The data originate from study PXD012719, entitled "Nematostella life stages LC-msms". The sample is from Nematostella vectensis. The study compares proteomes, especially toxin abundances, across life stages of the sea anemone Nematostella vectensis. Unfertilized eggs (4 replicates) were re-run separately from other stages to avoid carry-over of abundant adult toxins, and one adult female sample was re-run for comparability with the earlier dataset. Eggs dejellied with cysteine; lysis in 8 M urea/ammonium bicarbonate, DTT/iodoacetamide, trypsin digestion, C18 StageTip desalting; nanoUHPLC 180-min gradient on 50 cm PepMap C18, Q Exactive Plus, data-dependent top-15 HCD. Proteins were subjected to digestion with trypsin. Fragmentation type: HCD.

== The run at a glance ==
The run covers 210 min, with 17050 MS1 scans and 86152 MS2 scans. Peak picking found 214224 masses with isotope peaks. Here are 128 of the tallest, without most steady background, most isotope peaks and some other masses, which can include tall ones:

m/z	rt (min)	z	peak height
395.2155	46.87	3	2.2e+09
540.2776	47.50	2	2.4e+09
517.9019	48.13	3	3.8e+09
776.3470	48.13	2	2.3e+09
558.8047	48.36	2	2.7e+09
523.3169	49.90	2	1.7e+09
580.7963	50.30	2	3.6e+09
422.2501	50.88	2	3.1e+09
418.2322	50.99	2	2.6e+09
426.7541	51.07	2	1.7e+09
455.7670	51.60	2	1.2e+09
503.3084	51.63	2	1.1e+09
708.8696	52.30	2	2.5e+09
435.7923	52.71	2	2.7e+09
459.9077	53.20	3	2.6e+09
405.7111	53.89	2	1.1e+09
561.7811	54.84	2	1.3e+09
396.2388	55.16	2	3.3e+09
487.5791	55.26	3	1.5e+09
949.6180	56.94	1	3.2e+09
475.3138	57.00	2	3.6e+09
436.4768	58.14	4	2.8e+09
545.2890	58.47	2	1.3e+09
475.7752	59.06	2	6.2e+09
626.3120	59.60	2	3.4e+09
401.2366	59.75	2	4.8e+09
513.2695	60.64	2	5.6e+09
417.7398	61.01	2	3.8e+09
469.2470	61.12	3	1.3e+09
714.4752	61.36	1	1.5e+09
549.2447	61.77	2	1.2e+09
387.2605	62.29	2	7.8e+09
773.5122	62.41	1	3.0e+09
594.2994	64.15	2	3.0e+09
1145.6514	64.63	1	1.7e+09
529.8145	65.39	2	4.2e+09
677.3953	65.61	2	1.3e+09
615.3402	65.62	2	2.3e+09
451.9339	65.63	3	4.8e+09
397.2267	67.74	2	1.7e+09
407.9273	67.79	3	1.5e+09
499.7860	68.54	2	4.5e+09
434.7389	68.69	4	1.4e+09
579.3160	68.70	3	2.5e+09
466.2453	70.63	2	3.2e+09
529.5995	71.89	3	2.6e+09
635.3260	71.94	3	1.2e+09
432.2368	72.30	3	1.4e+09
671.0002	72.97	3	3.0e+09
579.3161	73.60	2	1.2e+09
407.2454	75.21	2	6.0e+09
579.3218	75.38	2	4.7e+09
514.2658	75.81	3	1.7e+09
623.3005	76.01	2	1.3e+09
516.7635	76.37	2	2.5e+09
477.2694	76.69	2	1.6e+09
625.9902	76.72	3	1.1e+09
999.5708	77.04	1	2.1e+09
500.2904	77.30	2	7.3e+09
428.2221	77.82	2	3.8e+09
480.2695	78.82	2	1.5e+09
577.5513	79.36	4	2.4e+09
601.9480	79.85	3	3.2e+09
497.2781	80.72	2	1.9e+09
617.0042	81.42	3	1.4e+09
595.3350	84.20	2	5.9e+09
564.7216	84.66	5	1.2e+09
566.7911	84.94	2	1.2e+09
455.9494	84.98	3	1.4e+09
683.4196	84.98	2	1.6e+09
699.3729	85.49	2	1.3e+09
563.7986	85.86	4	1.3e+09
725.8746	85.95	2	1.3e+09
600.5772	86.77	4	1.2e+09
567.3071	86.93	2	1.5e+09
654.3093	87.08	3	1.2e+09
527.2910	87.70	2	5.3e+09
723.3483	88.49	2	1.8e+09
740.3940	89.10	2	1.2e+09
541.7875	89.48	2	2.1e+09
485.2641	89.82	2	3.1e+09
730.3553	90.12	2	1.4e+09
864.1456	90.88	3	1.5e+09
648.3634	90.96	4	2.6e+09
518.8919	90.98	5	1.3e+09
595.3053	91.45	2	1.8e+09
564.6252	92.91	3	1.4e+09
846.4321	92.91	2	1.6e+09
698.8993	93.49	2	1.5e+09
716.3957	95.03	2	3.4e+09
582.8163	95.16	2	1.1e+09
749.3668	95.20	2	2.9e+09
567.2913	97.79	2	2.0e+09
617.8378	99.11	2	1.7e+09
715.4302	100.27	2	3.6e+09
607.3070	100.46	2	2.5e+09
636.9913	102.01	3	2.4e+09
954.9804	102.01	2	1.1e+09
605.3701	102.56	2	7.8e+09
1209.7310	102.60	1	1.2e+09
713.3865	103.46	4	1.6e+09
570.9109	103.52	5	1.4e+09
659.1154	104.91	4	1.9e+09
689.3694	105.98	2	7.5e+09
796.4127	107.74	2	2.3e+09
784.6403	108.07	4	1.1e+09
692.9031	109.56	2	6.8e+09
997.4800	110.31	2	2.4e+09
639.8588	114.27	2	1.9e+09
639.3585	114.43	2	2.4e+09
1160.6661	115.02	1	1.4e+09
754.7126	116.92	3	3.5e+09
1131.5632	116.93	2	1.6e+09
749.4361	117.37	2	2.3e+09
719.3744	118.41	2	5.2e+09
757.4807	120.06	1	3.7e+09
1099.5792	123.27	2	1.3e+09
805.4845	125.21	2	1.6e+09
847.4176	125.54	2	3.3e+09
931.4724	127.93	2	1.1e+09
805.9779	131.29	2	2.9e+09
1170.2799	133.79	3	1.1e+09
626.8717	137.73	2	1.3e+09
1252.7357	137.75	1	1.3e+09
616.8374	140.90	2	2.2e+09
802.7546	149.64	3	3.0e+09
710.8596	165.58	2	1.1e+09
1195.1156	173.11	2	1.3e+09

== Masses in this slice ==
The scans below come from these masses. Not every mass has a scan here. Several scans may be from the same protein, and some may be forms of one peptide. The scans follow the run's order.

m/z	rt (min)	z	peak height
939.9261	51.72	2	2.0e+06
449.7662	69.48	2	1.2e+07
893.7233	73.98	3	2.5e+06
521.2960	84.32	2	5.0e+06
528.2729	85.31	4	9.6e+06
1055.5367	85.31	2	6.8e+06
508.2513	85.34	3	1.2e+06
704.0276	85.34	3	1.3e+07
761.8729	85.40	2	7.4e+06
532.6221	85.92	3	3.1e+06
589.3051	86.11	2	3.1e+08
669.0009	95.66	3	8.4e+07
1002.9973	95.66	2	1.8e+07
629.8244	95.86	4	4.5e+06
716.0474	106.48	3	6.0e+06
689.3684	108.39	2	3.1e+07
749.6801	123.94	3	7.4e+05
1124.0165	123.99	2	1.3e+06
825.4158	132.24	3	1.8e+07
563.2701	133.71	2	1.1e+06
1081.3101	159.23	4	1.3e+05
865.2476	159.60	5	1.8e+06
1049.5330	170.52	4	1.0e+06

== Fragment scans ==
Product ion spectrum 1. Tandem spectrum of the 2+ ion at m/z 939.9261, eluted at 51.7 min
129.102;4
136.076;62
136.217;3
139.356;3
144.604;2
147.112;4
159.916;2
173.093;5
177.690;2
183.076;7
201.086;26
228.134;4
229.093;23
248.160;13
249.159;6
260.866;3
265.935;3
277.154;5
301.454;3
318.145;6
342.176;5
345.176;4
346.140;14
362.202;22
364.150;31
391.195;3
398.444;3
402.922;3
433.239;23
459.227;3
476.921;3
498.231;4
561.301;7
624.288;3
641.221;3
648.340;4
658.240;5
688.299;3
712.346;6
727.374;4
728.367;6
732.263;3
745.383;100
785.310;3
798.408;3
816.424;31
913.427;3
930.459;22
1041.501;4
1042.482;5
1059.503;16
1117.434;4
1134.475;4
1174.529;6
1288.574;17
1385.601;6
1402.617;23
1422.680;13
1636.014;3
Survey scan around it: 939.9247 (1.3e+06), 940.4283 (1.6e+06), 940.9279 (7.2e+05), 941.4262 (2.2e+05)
Peaks accounted for: 147.11 is y(1); 248.16 is y(2); 362.20 is y(3); 433.24 is y(4); 561.30 is y(5); 745.38 is y(7); 816.42 is y(8); 930.46 is y(9); 1059.50 is y(10); 1174.53 is y(11); 1288.57 is y(12); 1402.62 is y(13); 201.09 is b(2); 364.15 is b(3); 1134.48 is b(10); 129.10 is y(1)-H2O; 345.18 is y(3)-NH3; 727.37 is y(7)-H2O; 798.41 is y(8)-H2O; 913.43 is y(9)-NH3; 1041.50 is y(10)-H2O; 1042.48 is y(10)-NH3; 1385.60 is y(13)-NH3; 183.08 is b(2)-H2O; 346.14 is b(3)-H2O; 459.23 is b(4)-H2O; 688.30 is b(6)-NH3; 1117.43 is b(10)-NH3; 173.09 is a(2); 228.13 is internal-LN; 229.09 is internal-NN; 249.16 is internal-YL-CO; 277.15 is internal-YL; 342.18 is internal-LNN; 391.20 is internal-YLN; 498.23 is internal-PSQAN; 136.08 is Imm-Y
Call: EAYLNNDENAPSQANTK
Posterior probability: 0.99
Source protein: Uncharacterized protein (NEMVEDRAFT_v1g242829, A7S4P3)

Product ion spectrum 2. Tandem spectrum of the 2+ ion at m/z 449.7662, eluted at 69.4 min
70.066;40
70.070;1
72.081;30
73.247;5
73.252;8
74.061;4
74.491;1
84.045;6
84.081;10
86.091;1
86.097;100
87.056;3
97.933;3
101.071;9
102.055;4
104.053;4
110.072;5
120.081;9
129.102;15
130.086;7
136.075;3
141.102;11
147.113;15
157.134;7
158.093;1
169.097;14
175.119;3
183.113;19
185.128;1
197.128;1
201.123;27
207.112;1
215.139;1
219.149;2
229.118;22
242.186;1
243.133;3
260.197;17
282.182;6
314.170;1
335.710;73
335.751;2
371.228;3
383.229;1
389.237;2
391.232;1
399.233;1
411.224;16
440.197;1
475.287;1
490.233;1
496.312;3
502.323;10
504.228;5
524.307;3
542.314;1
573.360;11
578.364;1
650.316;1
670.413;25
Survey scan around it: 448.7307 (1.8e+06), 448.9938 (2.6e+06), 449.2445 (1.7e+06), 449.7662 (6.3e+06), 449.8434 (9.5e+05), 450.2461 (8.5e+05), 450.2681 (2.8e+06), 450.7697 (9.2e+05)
Peaks accounted for: 147.11 is y(1); 260.20 is y(2); 389.24 is y(3); 502.32 is y(4); 573.36 is y(5); 670.41 is y(6); 335.71 is y(6)^2+; 229.12 is b(2); 129.10 is y(1)-H2O; 130.09 is y(1)-NH3; 242.19 is y(2)-H2O; 371.23 is y(3)-H2O; 201.12 is a(2); 141.10 is internal-PA-CO; 157.13 is internal-AI-CO; 169.10 is internal-PA; 185.13 is internal-AI; 215.14 is internal-IE-CO; 243.13 is internal-IE; 282.18 is internal-PAI; 314.17 is internal-AIE; 411.22 is internal-PAIE; 524.31 is internal-PAIEL; 70.07 is Imm-P; 84.05 is Imm-E-H2O; 84.08 is Imm-K-NH3; 86.10 is Imm-L/I; 102.06 is Imm-E
Call: LDPAIELK
Posterior probability: 0.99
Source protein: MSP domain-containing protein (NEMVEDRAFT_v1g111113, A7SAN7)

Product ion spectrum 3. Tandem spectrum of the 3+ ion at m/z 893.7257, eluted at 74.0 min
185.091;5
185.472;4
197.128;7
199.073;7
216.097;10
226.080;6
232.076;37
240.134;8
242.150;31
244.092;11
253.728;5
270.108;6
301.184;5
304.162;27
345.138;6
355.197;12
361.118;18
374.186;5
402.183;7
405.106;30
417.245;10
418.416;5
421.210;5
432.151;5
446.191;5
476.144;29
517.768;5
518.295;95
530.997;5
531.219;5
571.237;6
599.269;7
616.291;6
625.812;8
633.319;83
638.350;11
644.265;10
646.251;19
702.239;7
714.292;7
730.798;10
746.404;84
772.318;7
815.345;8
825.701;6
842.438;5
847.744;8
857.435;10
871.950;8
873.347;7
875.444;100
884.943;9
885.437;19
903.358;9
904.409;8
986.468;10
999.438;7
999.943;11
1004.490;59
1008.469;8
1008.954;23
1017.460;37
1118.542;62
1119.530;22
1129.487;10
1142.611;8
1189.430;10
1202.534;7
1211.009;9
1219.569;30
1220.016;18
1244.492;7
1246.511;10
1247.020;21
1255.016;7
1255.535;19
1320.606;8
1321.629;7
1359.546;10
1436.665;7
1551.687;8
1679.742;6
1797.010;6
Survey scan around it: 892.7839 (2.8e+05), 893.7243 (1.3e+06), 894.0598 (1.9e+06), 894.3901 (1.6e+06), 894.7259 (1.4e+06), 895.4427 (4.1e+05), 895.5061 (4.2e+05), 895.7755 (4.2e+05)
Peaks accounted for: 304.16 is y(2); 417.25 is y(3); 518.30 is y(4); 633.32 is y(5); 746.40 is y(6); 875.44 is y(7); 1004.49 is y(8); 1118.54 is y(9); 1219.57 is y(10); 1320.61 is y(11); 1679.74 is y(14); 904.41 is y(15)^2+; 1017.46 is y(17)^2+; 1255.02 is y(21)^2+; 242.15 is b(3); 402.18 is b(4); 531.22 is b(5); 646.25 is b(6); 1129.49 is b(10); 1244.49 is b(11); 1359.55 is b(12); 730.80 is b(13)^2+; 616.29 is y(5)-NH3; 857.44 is y(7)-H2O; 986.47 is y(8)-H2O; 1202.53 is y(10)-NH3; 1008.47 is y(17)-H2O^2+; 1008.95 is y(17)-NH3^2+; 1211.01 is y(20)-NH3^2+; 1246.51 is y(21)-NH3^2+; 772.32 is b(14)-H2O^2+; 374.19 is a(4); 216.10 is internal-TN; 232.08 is internal-AC[+57.0215]; 244.09 is internal-NE; 345.14 is internal-TNE; 355.20 is internal-PEK; 361.12 is internal-AC[+57.0215]E; 405.11 is internal-C[+57.0215]ED; 446.19 is internal-TTNE; 476.14 is internal-AC[+57.0215]ED; 599.27 is internal-PEKED; 714.29 is internal-PEKEDD; 1247.02 is y(21)-NH3^2+ 13C
Call: AVAC[+57.0215]EDPEKEDDTTNEELDTLER
Posterior probability: 0.99
Source protein: Uncharacterized protein (NEMVEDRAFT_v1g242829, A7S4P3)

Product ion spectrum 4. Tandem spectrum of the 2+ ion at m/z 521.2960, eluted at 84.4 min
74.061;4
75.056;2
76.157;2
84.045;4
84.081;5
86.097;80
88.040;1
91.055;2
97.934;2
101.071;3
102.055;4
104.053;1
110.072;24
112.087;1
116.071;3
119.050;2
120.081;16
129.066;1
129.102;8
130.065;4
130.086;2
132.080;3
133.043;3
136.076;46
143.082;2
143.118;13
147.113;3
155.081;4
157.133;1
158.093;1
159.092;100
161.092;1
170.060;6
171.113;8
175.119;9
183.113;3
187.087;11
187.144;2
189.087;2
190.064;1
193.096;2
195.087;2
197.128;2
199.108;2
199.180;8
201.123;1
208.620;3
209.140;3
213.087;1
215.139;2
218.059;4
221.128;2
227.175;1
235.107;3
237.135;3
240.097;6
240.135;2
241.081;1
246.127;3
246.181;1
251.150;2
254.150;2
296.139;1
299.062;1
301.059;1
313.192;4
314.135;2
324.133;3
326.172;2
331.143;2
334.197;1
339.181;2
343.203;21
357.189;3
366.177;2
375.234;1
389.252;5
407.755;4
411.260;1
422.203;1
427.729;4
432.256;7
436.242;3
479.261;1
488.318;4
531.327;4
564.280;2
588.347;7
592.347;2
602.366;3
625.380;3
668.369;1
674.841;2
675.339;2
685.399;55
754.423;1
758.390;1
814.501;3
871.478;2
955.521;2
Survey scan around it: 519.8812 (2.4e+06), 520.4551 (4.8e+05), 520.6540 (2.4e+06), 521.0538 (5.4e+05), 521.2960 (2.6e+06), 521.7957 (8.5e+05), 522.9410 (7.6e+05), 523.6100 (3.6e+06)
Peaks accounted for: 175.12 is y(1); 375.23 is y(3); 432.26 is y(4); 531.33 is y(5); 588.35 is y(6); 685.40 is y(7); 343.20 is y(7)^2+; 871.48 is y(8); 436.24 is y(8)^2+; 171.11 is b(2); 357.19 is b(3); 158.09 is y(1)-NH3; 668.37 is y(7)-NH3; 334.20 is y(7)-H2O^2+; 427.73 is y(8)-NH3^2+; 339.18 is b(3)-H2O; 143.12 is a(2); 155.08 is internal-PG; 183.11 is internal-TV-H2O; 201.12 is internal-TV; 254.15 is internal-PGV; 74.06 is Imm-T; 86.10 is Imm-L/I; 112.09 is Imm-R-NH3; 159.09 is Imm-W
Call: GLWPGVGTVR
Posterior probability: 0.99
Source protein: Sulfide:quinone oxidoreductase, mitochondrial (NEMVEDRAFT_v1g157740, A7REX4)

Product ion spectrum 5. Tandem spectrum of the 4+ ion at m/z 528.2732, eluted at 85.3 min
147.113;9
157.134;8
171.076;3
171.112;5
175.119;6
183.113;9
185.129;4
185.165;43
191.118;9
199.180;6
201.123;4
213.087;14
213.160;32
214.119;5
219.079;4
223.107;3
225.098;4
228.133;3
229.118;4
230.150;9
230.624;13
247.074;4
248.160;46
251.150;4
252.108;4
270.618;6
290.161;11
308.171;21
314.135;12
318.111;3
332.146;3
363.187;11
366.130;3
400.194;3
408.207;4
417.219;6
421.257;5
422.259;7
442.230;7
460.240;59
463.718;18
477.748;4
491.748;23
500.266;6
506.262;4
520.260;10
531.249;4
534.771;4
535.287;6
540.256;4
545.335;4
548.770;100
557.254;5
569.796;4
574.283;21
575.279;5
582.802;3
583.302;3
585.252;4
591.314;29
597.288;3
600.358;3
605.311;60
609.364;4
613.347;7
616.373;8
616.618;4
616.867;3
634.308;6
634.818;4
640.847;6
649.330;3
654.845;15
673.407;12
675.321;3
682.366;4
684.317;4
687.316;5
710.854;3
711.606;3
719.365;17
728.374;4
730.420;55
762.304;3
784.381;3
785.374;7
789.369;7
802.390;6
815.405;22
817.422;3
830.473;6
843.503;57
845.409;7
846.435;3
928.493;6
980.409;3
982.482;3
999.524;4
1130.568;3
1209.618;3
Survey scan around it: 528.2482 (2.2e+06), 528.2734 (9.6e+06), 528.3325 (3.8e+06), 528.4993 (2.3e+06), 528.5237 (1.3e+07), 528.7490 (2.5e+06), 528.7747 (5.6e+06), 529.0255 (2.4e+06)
Peaks accounted for: 147.11 is y(1); 248.16 is y(2); 363.19 is y(3); 460.24 is y(4); 230.62 is y(4)^2+; 574.28 is y(5); 802.39 is y(7); 845.41 is y(14)^2+; 171.11 is b(2); 308.17 is b(3); 421.26 is b(4); 682.37 is b(6); 982.48 is b(8); 491.75 is b(8)^2+; 548.77 is b(9)^2+; 1209.62 is b(10); 605.31 is b(10)^2+; 654.85 is b(11)^2+; 719.37 is b(12)^2+; 583.30 is b(15)^3+; 230.15 is y(2)-H2O; 442.23 is y(4)-H2O; 557.25 is y(5)-NH3; 784.38 is y(7)-H2O; 785.37 is y(7)-NH3; 290.16 is b(3)-H2O; 540.26 is b(9)-NH3^2+; 710.85 is b(12)-NH3^2+; 185.17 is internal-LV-CO; 201.12 is internal-VE-CO; 213.09 is internal-PD; 213.16 is internal-LV; 214.12 is internal-VN; 228.13 is internal-LN; 229.12 is internal-VE; 251.15 is internal-IH; 252.11 is internal-HN; 314.14 is internal-PDT
Call: GIHLNFYHNLVEVNPDTK
Posterior probability: 0.99
Source protein: Sulfide:quinone oxidoreductase, mitochondrial (NEMVEDRAFT_v1g157740, A7REX4)

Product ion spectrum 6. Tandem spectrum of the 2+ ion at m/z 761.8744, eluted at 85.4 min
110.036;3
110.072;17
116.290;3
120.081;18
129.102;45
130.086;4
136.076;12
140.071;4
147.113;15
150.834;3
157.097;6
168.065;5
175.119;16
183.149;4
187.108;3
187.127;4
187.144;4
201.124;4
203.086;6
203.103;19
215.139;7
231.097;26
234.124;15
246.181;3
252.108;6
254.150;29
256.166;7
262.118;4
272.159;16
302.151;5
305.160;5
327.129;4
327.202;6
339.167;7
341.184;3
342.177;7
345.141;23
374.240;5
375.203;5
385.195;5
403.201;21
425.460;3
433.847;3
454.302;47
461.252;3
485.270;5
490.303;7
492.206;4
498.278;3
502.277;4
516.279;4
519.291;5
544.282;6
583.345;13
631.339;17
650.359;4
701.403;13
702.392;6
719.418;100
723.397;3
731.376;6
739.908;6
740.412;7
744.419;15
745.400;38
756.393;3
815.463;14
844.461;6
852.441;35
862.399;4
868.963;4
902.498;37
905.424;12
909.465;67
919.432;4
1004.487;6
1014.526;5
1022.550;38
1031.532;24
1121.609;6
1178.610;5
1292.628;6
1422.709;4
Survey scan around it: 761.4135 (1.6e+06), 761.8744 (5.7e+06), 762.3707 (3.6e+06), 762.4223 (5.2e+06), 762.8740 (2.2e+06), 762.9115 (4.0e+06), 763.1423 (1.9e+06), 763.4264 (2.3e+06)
Peaks accounted for: 147.11 is y(1); 246.18 is y(2); 374.24 is y(3); 631.34 is y(5); 744.42 is y(6); 815.46 is y(7); 902.50 is y(8); 1031.53 is y(9); 516.28 is y(9)^2+; 1178.61 is y(10); 1292.63 is y(11); 231.10 is b(2); 345.14 is b(3); 492.21 is b(4); 129.10 is y(1)-H2O; 130.09 is y(1)-NH3; 485.27 is y(4)-NH3; 1014.53 is y(9)-NH3; 327.13 is b(3)-H2O; 203.10 is a(2); 254.15 is internal-SAL-H2O; 272.16 is internal-SAL; 120.08 is Imm-F
Call: TENFESALEQQVK
Posterior probability: 0.99
Source protein: Uncharacterized protein (NEMVEDRAFT_v1g242829, A7S4P3)

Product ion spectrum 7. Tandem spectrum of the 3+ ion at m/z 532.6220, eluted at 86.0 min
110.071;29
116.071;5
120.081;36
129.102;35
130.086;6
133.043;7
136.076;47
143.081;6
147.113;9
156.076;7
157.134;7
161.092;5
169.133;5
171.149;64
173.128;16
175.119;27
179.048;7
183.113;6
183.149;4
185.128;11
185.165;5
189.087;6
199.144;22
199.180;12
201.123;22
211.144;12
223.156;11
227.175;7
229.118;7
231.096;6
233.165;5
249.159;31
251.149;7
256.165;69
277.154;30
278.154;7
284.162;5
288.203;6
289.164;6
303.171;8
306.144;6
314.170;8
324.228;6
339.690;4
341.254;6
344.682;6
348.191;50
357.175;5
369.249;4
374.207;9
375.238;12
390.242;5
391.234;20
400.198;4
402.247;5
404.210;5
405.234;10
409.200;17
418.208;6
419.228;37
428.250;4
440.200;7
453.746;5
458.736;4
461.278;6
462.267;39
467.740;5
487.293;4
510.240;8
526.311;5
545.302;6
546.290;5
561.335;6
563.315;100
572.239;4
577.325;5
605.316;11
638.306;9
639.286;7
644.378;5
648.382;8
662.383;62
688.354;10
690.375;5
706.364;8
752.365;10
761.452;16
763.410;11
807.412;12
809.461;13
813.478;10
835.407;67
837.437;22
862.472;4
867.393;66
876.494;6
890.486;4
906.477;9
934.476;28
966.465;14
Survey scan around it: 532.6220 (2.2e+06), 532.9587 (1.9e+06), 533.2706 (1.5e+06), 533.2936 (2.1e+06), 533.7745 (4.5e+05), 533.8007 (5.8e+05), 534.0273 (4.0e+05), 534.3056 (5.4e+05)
Peaks accounted for: 175.12 is y(1); 288.20 is y(2); 375.24 is y(3); 462.27 is y(4); 563.32 is y(5); 662.38 is y(6); 761.45 is y(7); 890.49 is y(8); 605.32 is b(5); 706.36 is b(6); 835.41 is b(7); 418.21 is b(7)^2+; 934.48 is b(8); 467.74 is b(8)^2+; 545.30 is y(5)-H2O; 546.29 is y(5)-NH3; 644.38 is y(6)-H2O; 688.35 is b(6)-H2O; 344.68 is b(6)-H2O^2+; 409.20 is b(7)-H2O^2+; 458.74 is b(8)-H2O^2+; 577.33 is a(5); 807.41 is a(7); 906.48 is a(8); 120.08 is Imm-F
Call: FRGPFTEVVTSSLR
Posterior probability: 0.99
Source protein: MSP domain-containing protein (NEMVEDRAFT_v1g111113, A7SAN7)
Probable co-eluting peptide: VVDLETMMK (2+, m/z 533.27): 147.11 is y(1); 199.14 is b(2); 278.15 is y(2); 314.17 is b(3); 510.24 is y(4); 639.29 is y(5); 752.37 is y(6); 867.39 is y(7); 966.47 is y(8)

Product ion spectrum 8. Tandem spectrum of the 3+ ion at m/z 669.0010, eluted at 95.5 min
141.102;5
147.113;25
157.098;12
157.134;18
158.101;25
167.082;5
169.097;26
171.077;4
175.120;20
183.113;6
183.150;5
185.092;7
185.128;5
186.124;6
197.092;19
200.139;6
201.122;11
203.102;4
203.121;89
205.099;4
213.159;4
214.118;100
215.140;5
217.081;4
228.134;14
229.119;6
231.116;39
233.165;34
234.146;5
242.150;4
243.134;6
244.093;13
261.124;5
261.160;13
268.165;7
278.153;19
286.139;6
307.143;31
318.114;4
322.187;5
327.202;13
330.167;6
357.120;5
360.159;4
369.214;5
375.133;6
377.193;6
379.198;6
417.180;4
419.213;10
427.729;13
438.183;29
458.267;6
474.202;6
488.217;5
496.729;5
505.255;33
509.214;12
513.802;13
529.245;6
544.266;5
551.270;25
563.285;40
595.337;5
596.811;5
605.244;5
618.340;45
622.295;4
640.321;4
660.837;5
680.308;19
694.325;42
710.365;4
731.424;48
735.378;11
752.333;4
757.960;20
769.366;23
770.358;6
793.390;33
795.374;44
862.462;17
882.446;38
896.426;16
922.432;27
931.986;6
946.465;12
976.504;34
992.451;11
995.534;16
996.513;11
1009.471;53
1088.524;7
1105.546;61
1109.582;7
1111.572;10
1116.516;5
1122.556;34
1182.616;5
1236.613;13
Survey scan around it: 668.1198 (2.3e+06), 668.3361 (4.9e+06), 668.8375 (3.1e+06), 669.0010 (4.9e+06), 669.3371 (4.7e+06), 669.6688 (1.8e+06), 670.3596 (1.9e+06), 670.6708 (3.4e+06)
Peaks accounted for: 147.11 is y(1); 278.15 is y(2); 563.29 is y(5); 694.33 is y(6); 795.37 is y(7); 896.43 is y(8); 544.27 is y(14)^3+; 946.47 is y(16)^2+; 261.16 is b(2); 640.32 is b(5); 769.37 is b(6); 882.45 is b(7); 995.53 is b(8); 1109.58 is b(9); 261.12 is y(2)-NH3; 992.45 is y(9)-H2O; 496.73 is y(9)-H2O^2+; 1105.55 is y(10)-H2O; 752.33 is b(6)-NH3; 596.81 is b(10)-H2O^2+; 233.17 is a(2); 286.14 is internal-GEV; 318.11 is internal-MGE; 360.16 is internal-EVM; 417.18 is internal-MGEV; 509.21 is internal-NQHE
Call: LFNQHELLNTTMGEVMK
Posterior probability: 0.99
Source protein: Enoyl reductase (ER) domain-containing protein (NEMVEDRAFT_v1g86996, A7RMP3)

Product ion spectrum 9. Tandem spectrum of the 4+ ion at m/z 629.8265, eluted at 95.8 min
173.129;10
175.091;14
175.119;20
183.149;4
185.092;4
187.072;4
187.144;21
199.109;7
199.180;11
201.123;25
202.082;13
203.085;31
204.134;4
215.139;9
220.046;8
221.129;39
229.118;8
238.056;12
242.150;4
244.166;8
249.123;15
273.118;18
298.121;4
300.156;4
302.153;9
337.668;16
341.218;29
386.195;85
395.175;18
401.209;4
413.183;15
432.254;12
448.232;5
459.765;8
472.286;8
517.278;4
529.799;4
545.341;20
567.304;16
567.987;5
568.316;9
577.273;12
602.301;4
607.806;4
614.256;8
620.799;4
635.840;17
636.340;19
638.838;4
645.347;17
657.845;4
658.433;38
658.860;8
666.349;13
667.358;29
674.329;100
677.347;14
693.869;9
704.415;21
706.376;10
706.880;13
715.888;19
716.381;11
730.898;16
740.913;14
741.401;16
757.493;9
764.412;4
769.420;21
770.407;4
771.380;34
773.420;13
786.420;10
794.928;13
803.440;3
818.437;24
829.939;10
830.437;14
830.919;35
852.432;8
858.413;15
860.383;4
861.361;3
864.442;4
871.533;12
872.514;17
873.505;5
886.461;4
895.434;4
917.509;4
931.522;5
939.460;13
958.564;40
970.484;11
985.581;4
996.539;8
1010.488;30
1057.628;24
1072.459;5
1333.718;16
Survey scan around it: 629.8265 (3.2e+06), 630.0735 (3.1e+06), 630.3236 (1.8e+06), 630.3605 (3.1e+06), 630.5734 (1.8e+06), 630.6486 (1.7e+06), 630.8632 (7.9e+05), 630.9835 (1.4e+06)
Peaks accounted for: 175.12 is y(1); 448.23 is y(3); 577.27 is y(4); 674.33 is y(5); 337.67 is y(5)^2+; 771.38 is y(6); 386.20 is y(6)^2+; 858.41 is y(7); 201.12 is b(2); 996.54 is b(8); 567.30 is b(9)^2+; 1333.72 is b(11); 667.36 is b(11)^2+; 715.89 is b(12)^2+; 764.41 is b(13)^2+; 829.94 is b(14)^2+; 706.88 is b(12)-H2O^2+; 864.44 is b(15)-H2O^2+; 173.13 is a(2); 413.18 is internal-PPMS; 830.44 is b(14)^2+ 13C
Call: LSYKYDLLHVTPPMSPPEC[+57.0215]LR
Posterior probability: 0.90
Source protein: Sulfide:quinone oxidoreductase, mitochondrial (NEMVEDRAFT_v1g157740, A7REX4)

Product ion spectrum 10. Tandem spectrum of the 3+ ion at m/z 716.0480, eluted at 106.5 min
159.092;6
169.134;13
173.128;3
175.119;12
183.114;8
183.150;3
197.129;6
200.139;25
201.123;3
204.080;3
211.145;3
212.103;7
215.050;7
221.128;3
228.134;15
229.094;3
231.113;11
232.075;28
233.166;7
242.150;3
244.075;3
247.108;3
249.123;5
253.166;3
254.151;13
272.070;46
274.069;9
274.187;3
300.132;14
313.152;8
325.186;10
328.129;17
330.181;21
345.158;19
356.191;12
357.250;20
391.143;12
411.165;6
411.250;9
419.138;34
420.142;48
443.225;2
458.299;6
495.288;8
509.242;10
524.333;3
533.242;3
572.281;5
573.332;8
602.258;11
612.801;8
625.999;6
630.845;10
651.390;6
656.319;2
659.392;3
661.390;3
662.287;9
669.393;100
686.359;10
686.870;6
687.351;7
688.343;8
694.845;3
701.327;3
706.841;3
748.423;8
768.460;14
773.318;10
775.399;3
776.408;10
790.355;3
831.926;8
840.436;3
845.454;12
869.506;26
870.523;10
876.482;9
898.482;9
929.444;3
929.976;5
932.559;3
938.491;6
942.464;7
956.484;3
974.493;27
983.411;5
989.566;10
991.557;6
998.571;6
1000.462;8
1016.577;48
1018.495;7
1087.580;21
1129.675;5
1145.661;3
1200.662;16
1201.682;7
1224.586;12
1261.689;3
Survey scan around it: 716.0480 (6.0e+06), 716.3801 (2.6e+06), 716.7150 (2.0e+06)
Peaks accounted for: 357.25 is y(3); 458.30 is y(4); 669.39 is y(6); 768.46 is y(7); 869.51 is y(8); 1016.58 is y(9); 228.13 is b(2); 356.19 is b(3); 443.23 is b(4); 651.39 is y(6)-H2O; 998.57 is y(9)-H2O; 572.28 is b(5)-H2O; 701.33 is b(6)-NH3; 200.14 is a(2); 229.09 is internal-GGN; 300.13 is internal-GGNA; 313.15 is internal-PNT
Call: NLQSFQGGNAIFTVPNTPIK
Posterior probability: 0.99
Source protein: Sulfide:quinone oxidoreductase, mitochondrial (NEMVEDRAFT_v1g157740, A7REX4)

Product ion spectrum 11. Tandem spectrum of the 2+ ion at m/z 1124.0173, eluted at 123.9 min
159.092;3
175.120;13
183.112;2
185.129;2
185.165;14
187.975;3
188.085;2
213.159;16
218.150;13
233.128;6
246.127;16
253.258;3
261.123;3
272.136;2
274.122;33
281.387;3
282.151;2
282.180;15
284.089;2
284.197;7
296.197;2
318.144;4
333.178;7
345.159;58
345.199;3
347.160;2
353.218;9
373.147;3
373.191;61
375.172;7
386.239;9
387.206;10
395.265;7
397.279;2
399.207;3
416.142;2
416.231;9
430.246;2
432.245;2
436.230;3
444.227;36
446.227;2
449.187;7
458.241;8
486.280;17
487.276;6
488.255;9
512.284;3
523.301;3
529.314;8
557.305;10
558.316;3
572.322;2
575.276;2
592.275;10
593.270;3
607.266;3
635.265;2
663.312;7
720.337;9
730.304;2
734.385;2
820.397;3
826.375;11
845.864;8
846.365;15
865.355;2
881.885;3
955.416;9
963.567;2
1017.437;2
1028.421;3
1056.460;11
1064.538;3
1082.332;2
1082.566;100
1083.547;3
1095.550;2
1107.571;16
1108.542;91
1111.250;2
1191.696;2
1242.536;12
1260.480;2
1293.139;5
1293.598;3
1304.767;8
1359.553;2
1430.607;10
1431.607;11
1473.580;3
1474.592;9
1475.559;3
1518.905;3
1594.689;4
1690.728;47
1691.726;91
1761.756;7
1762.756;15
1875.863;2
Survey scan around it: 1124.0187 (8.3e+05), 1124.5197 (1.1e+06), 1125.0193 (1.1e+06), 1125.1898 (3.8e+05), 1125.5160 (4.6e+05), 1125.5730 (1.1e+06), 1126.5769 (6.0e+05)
Peaks accounted for: 218.15 is y(2); 333.18 is y(3); 432.25 is y(4); 592.28 is y(5); 663.31 is y(6); 826.38 is y(7); 955.42 is y(8); 1056.46 is y(9); 1242.54 is y(10); 1430.61 is y(12); 1690.73 is y(14); 845.86 is y(14)^2+; 1761.76 is y(15); 213.16 is b(2); 373.19 is b(3); 557.31 is b(5); 185.17 is a(2); 345.20 is a(3); 529.31 is a(5); 282.18 is internal-LAP; 318.14 is internal-PYG; 345.16 is internal-C[+57.0215]LA; 387.21 is internal-IC[+57.0215]L; 449.19 is internal-PYGM; 458.24 is internal-IC[+57.0215]LA; 635.27 is internal-PYGMW; 159.09 is Imm-W; 846.37 is y(14)^2+ 13C; 1431.61 is y(12) 13C; 1691.73 is y(14) 13C; 1762.76 is y(15) 13C
Call: VIC[+57.0215]LAPYGMWTEYAC[+57.0215]VDAK
Posterior probability: 0.99
Source protein: Enoyl reductase (ER) domain-containing protein (NEMVEDRAFT_v1g86996, A7RMP3)

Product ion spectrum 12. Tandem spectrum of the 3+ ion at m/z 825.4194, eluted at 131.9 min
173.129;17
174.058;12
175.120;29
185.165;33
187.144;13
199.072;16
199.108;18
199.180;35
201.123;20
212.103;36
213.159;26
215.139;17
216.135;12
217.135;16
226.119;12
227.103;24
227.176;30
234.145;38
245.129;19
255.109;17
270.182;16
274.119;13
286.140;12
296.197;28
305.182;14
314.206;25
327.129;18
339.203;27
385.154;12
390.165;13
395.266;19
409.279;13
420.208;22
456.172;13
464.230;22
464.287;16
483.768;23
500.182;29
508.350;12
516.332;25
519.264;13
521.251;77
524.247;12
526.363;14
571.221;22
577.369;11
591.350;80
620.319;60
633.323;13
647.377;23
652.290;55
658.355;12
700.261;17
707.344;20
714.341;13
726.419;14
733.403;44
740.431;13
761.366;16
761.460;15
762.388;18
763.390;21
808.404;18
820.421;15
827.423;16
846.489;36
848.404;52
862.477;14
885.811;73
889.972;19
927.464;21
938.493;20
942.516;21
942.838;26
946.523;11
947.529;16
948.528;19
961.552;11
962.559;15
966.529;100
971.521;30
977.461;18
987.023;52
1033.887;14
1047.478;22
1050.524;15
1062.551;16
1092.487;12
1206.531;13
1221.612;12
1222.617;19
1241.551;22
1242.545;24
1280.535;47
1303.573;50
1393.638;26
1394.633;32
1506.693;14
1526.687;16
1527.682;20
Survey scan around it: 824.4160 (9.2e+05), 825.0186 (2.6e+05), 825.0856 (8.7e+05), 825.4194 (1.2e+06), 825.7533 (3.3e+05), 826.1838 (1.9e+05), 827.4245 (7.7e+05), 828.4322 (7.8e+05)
Peaks accounted for: 234.15 is y(2); 305.18 is y(3); 420.21 is y(4); 633.32 is y(6); 761.37 is y(8); 848.40 is y(9); 977.46 is y(10); 1092.49 is y(11); 1206.53 is y(12); 1303.57 is y(13); 652.29 is y(13)^2+; 227.18 is b(2); 526.36 is b(5); 216.14 is y(2)-H2O; 409.28 is b(4)-H2O; 508.35 is b(5)-H2O; 199.18 is a(2)
Call: ILLSVISMLAEPNDESGANVDASK selected as M+1
Posterior probability: 0.98
Source protein: Ubiquitin-conjugating enzyme E2 G2 (NEMVEDRAFT_v1g178088, A7RHV4)

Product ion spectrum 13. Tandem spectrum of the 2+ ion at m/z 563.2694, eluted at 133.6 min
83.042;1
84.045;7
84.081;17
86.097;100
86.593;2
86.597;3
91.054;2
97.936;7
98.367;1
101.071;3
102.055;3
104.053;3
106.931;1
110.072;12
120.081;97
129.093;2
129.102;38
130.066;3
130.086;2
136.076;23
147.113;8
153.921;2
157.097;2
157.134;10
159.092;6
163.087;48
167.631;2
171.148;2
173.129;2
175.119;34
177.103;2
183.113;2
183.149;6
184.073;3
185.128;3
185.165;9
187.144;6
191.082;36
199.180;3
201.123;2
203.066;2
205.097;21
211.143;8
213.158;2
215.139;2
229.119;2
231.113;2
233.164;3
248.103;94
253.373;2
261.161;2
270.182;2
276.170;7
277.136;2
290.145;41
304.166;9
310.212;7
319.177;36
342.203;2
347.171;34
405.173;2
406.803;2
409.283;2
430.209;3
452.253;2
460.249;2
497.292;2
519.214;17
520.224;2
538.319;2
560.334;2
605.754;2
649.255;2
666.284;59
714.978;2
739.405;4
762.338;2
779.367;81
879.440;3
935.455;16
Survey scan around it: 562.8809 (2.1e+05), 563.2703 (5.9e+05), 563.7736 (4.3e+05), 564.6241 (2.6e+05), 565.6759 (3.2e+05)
Peaks accounted for: 175.12 is y(1); 290.15 is y(2); 405.17 is y(3); 519.21 is y(4); 666.28 is y(5); 779.37 is y(6); 935.46 is y(8); 191.08 is b(1); 248.10 is b(2); 347.17 is b(3); 649.26 is y(5)-NH3; 762.34 is y(6)-NH3; 163.09 is a(1); 319.18 is a(3); 129.10 is internal-GV-CO; 157.10 is internal-GV; 185.17 is internal-VL-CO; 213.16 is internal-VL; 233.16 is internal-LF-CO; 261.16 is internal-LF; 270.18 is internal-GVL; 86.10 is Imm-L/I; 120.08 is Imm-F
Call: [+43.0058]-FGVLFNDDR
Posterior probability: 0.90
Source protein: Costars family protein v1g158749 (v1g158749, A7RHL5)

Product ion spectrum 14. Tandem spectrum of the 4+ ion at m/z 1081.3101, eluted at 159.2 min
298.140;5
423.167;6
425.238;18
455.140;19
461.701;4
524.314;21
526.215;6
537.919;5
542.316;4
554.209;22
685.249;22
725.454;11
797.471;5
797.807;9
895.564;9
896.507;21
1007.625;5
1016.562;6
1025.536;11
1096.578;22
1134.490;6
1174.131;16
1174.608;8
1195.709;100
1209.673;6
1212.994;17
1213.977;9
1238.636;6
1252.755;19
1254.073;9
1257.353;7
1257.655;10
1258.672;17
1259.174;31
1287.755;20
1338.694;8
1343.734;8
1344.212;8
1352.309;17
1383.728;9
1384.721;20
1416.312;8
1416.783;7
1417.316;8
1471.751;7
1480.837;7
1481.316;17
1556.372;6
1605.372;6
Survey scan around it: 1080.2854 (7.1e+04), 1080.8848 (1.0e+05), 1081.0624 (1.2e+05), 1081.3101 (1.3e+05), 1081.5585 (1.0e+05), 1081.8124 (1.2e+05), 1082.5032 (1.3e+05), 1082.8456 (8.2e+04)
Peaks accounted for: 1195.71 is y(21)^2+; 797.47 is y(21)^3+; 1287.76 is y(23)^2+; 1416.31 is y(26)^2+; 1480.84 is y(27)^2+; 1212.99 is y(33)^3+; 455.14 is b(3); 554.21 is b(4); 685.25 is b(5); 526.22 is a(4); 298.14 is internal-PEA; 423.17 is internal-C[+57.0215]YV; 797.81 is y(21)^3+ 13C
Call: MC[+57.0215]YVMPEAMTFEEGAAIPITYLTAHLILFHLGNLGLRK selected as M+1
Posterior probability: 0.60
Source protein: Enoyl reductase (ER) domain-containing protein (NEMVEDRAFT_v1g86996, A7RMP3), if the peptide is right

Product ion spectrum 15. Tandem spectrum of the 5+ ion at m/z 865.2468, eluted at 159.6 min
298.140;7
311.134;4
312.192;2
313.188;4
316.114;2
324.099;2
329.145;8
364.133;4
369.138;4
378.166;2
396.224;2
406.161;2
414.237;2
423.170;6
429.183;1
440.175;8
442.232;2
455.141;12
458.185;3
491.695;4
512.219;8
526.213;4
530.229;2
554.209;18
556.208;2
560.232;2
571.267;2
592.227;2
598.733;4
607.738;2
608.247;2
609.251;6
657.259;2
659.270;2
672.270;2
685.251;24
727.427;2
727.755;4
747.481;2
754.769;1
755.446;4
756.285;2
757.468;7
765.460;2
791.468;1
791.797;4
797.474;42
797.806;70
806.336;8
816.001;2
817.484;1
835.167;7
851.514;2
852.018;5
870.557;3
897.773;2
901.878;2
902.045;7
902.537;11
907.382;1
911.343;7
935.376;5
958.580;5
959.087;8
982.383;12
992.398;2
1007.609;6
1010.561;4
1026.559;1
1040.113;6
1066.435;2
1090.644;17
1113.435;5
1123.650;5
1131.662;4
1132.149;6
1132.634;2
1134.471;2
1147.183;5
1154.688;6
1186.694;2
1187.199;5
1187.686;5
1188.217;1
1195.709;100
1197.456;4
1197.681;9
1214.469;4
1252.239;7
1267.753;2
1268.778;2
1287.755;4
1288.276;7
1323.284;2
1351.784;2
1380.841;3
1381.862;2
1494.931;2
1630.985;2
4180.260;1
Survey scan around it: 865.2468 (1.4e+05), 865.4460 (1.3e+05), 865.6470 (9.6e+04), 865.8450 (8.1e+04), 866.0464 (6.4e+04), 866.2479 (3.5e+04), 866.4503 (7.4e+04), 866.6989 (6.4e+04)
Peaks accounted for: 757.47 is y(7); 870.56 is y(8); 1007.61 is y(9); 1154.69 is y(10); 1267.75 is y(11); 1380.84 is y(12); 747.48 is y(13)^2+; 1630.99 is y(14); 816.00 is y(14)^2+; 851.51 is y(15)^2+; 902.05 is y(16)^2+; 958.58 is y(17)^2+; 1040.11 is y(18)^2+; 1090.64 is y(19)^2+; 727.43 is y(19)^3+; 1147.18 is y(20)^2+; 1195.71 is y(21)^2+; 797.47 is y(21)^3+; 1252.24 is y(22)^2+; 835.17 is y(22)^3+; 1287.76 is y(23)^2+; 1323.28 is y(24)^2+; 1351.78 is y(25)^2+; 455.14 is b(3); 554.21 is b(4); 685.25 is b(5); 911.34 is b(7); 982.38 is b(8); 1113.44 is b(9); 1214.47 is b(10); 1186.69 is y(21)-H2O^2+; 1187.20 is y(21)-NH3^2+; 526.21 is a(4); 657.26 is a(5); 298.14 is internal-PEA; 312.19 is internal-PIT; 313.19 is internal-GAAI; 316.11 is internal-EEG; 324.10 is internal-C[+57.0215]Y; 329.15 is internal-EGAA; 378.17 is internal-TFE; 406.16 is internal-FEE; 423.17 is internal-C[+57.0215]YV; 429.18 is internal-MPEA; 530.23 is internal-PEAMT; 727.76 is y(19)^3+ 13C; 797.81 is y(21)^3+ 13C; 852.02 is y(15)^2+ 13C; 959.09 is y(17)^2+ 13C
Call: MC[+57.0215]YVMPEAMTFEEGAAIPITYLTAHLILFHLGNLGLRK selected as M+1
Posterior probability: 0.99
Source protein: Enoyl reductase (ER) domain-containing protein (NEMVEDRAFT_v1g86996, A7RMP3)

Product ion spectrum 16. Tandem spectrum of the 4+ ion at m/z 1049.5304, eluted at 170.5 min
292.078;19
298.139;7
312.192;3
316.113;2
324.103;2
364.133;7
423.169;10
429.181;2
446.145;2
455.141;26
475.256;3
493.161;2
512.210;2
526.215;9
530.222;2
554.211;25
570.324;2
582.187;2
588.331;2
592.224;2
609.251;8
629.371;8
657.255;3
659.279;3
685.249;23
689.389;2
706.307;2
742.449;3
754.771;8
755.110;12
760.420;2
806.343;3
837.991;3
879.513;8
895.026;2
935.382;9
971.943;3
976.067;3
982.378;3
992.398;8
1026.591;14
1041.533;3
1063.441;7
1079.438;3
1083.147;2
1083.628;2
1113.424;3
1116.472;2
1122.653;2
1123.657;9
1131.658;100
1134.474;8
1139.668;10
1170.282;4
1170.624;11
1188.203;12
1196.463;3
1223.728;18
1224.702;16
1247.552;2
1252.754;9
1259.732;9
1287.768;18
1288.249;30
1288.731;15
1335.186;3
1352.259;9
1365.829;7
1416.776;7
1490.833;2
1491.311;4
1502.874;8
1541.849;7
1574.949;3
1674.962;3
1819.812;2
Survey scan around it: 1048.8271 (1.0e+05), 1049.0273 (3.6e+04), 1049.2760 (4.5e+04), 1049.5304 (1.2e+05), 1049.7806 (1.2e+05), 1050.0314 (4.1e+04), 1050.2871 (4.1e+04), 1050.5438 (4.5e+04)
Peaks accounted for: 629.37 is y(6); 742.45 is y(7); 879.51 is y(8); 1026.59 is y(9); 1139.67 is y(10); 1252.75 is y(11); 1365.83 is y(12); 1502.87 is y(13); 1674.96 is y(15); 837.99 is y(15)^2+; 976.07 is y(17)^2+; 1083.15 is y(19)^2+; 1131.66 is y(20)^2+; 754.77 is y(20)^3+; 1188.20 is y(21)^2+; 1223.73 is y(22)^2+; 1287.77 is y(24)^2+; 1352.26 is y(25)^2+; 1416.78 is y(26)^2+; 1170.28 is y(32)^3+; 292.08 is b(2); 455.14 is b(3); 554.21 is b(4); 685.25 is b(5); 982.38 is b(8); 1113.42 is b(9); 1122.65 is y(10)-NH3; 1196.46 is b(10)-H2O; 526.22 is a(4); 657.26 is a(5); 298.14 is internal-PEA; 312.19 is internal-PIT; 316.11 is internal-EEG; 324.10 is internal-C[+57.0215]Y; 423.17 is internal-C[+57.0215]YV; 429.18 is internal-MPEA; 475.26 is internal-PITY; 689.39 is internal-PITYLT; 755.11 is y(20)^3+ 13C; 1123.66 is y(10)-NH3 13C; 1170.62 is y(32)^3+ 13C
Call: MC[+57.0215]YVMPEAMTFEEGAAIPITYLTAHLILFHLGNLGLR selected as M+2
Posterior probability: 0.99
Source protein: Enoyl reductase (ER) domain-containing protein (NEMVEDRAFT_v1g86996, A7RMP3)

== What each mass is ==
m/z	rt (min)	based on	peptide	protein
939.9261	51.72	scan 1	EAYLNNDENAPSQANTK	Uncharacterized protein (A7S4P3)
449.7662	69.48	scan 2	LDPAIELK	MSP domain-containing protein (A7SAN7)
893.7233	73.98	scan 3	AVAC[+57.0215]EDPEKEDDTTNEELDTLER	Uncharacterized protein (A7S4P3)
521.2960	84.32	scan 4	GLWPGVGTVR	Sulfide:quinone oxidoreductase, mitochondrial (A7REX4)
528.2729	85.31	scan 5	GIHLNFYHNLVEVNPDTK	Sulfide:quinone oxidoreductase, mitochondrial (A7REX4)
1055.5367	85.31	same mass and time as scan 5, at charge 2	GIHLNFYHNLVEVNPDTK	Sulfide:quinone oxidoreductase, mitochondrial (A7REX4)
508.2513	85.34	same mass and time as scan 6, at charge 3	TENFESALEQQVK	Uncharacterized protein (A7S4P3)
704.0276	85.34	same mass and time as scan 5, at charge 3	GIHLNFYHNLVEVNPDTK	Sulfide:quinone oxidoreductase, mitochondrial (A7REX4)
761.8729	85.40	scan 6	TENFESALEQQVK	Uncharacterized protein (A7S4P3)
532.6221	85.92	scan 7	FRGPFTEVVTSSLR	MSP domain-containing protein (A7SAN7)
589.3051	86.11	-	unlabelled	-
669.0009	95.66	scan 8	LFNQHELLNTTMGEVMK	Enoyl reductase (ER) domain-containing protein (A7RMP3)
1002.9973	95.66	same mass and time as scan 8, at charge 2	LFNQHELLNTTMGEVMK	Enoyl reductase (ER) domain-containing protein (A7RMP3)
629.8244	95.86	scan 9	LSYKYDLLHVTPPMSPPEC[+57.0215]LR	Sulfide:quinone oxidoreductase, mitochondrial (A7REX4)
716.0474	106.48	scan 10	NLQSFQGGNAIFTVPNTPIK	Sulfide:quinone oxidoreductase, mitochondrial (A7REX4)
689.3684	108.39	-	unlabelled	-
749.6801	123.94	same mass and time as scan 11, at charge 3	VIC[+57.0215]LAPYGMWTEYAC[+57.0215]VDAK	Enoyl reductase (ER) domain-containing protein (A7RMP3)
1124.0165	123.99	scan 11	VIC[+57.0215]LAPYGMWTEYAC[+57.0215]VDAK	Enoyl reductase (ER) domain-containing protein (A7RMP3)
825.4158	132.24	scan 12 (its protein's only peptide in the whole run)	ILLSVISMLAEPNDESGANVDASK selected as M+1	Ubiquitin-conjugating enzyme E2 G2 (A7RHV4) (rests on one peptide)
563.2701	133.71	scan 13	[+43.0058]-FGVLFNDDR	v1g158749
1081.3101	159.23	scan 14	MC[+57.0215]YVMPEAMTFEEGAAIPITYLTAHLILFHLGNLGLRK selected as M+1 (uncertain)	Enoyl reductase (ER) domain-containing protein (A7RMP3), if the peptide is right
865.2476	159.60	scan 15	MC[+57.0215]YVMPEAMTFEEGAAIPITYLTAHLILFHLGNLGLRK selected as M+1	Enoyl reductase (ER) domain-containing protein (A7RMP3)
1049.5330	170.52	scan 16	MC[+57.0215]YVMPEAMTFEEGAAIPITYLTAHLILFHLGNLGLR selected as M+2	Enoyl reductase (ER) domain-containing protein (A7RMP3)

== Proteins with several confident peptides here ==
- Scans 1, 3 and 6: 3 peptides of Uncharacterized protein (NEMVEDRAFT_v1g242829, A7S4P3). These scans cover residues 124-136, 536-558 and 662-678 of its 855 residues.
- Scans 2 and 7: 2 peptides of MSP domain-containing protein (NEMVEDRAFT_v1g111113, A7SAN7). These scans cover residues 10-31 of its 129 residues.
- Scans 4, 5, 9 and 10: 4 peptides of Sulfide:quinone oxidoreductase, mitochondrial (NEMVEDRAFT_v1g157740, A7REX4). These scans cover residues 166-185, 240-257, 277-297 and 425-434 of its 443 residues.
- Scans 8, 11, 15 and 16: 4 peptides of Enoyl reductase (ER) domain-containing protein (NEMVEDRAFT_v1g86996, A7RMP3). These scans cover residues 123-179 and 327-343 of its 388 residues. Scan 14 may belong here too.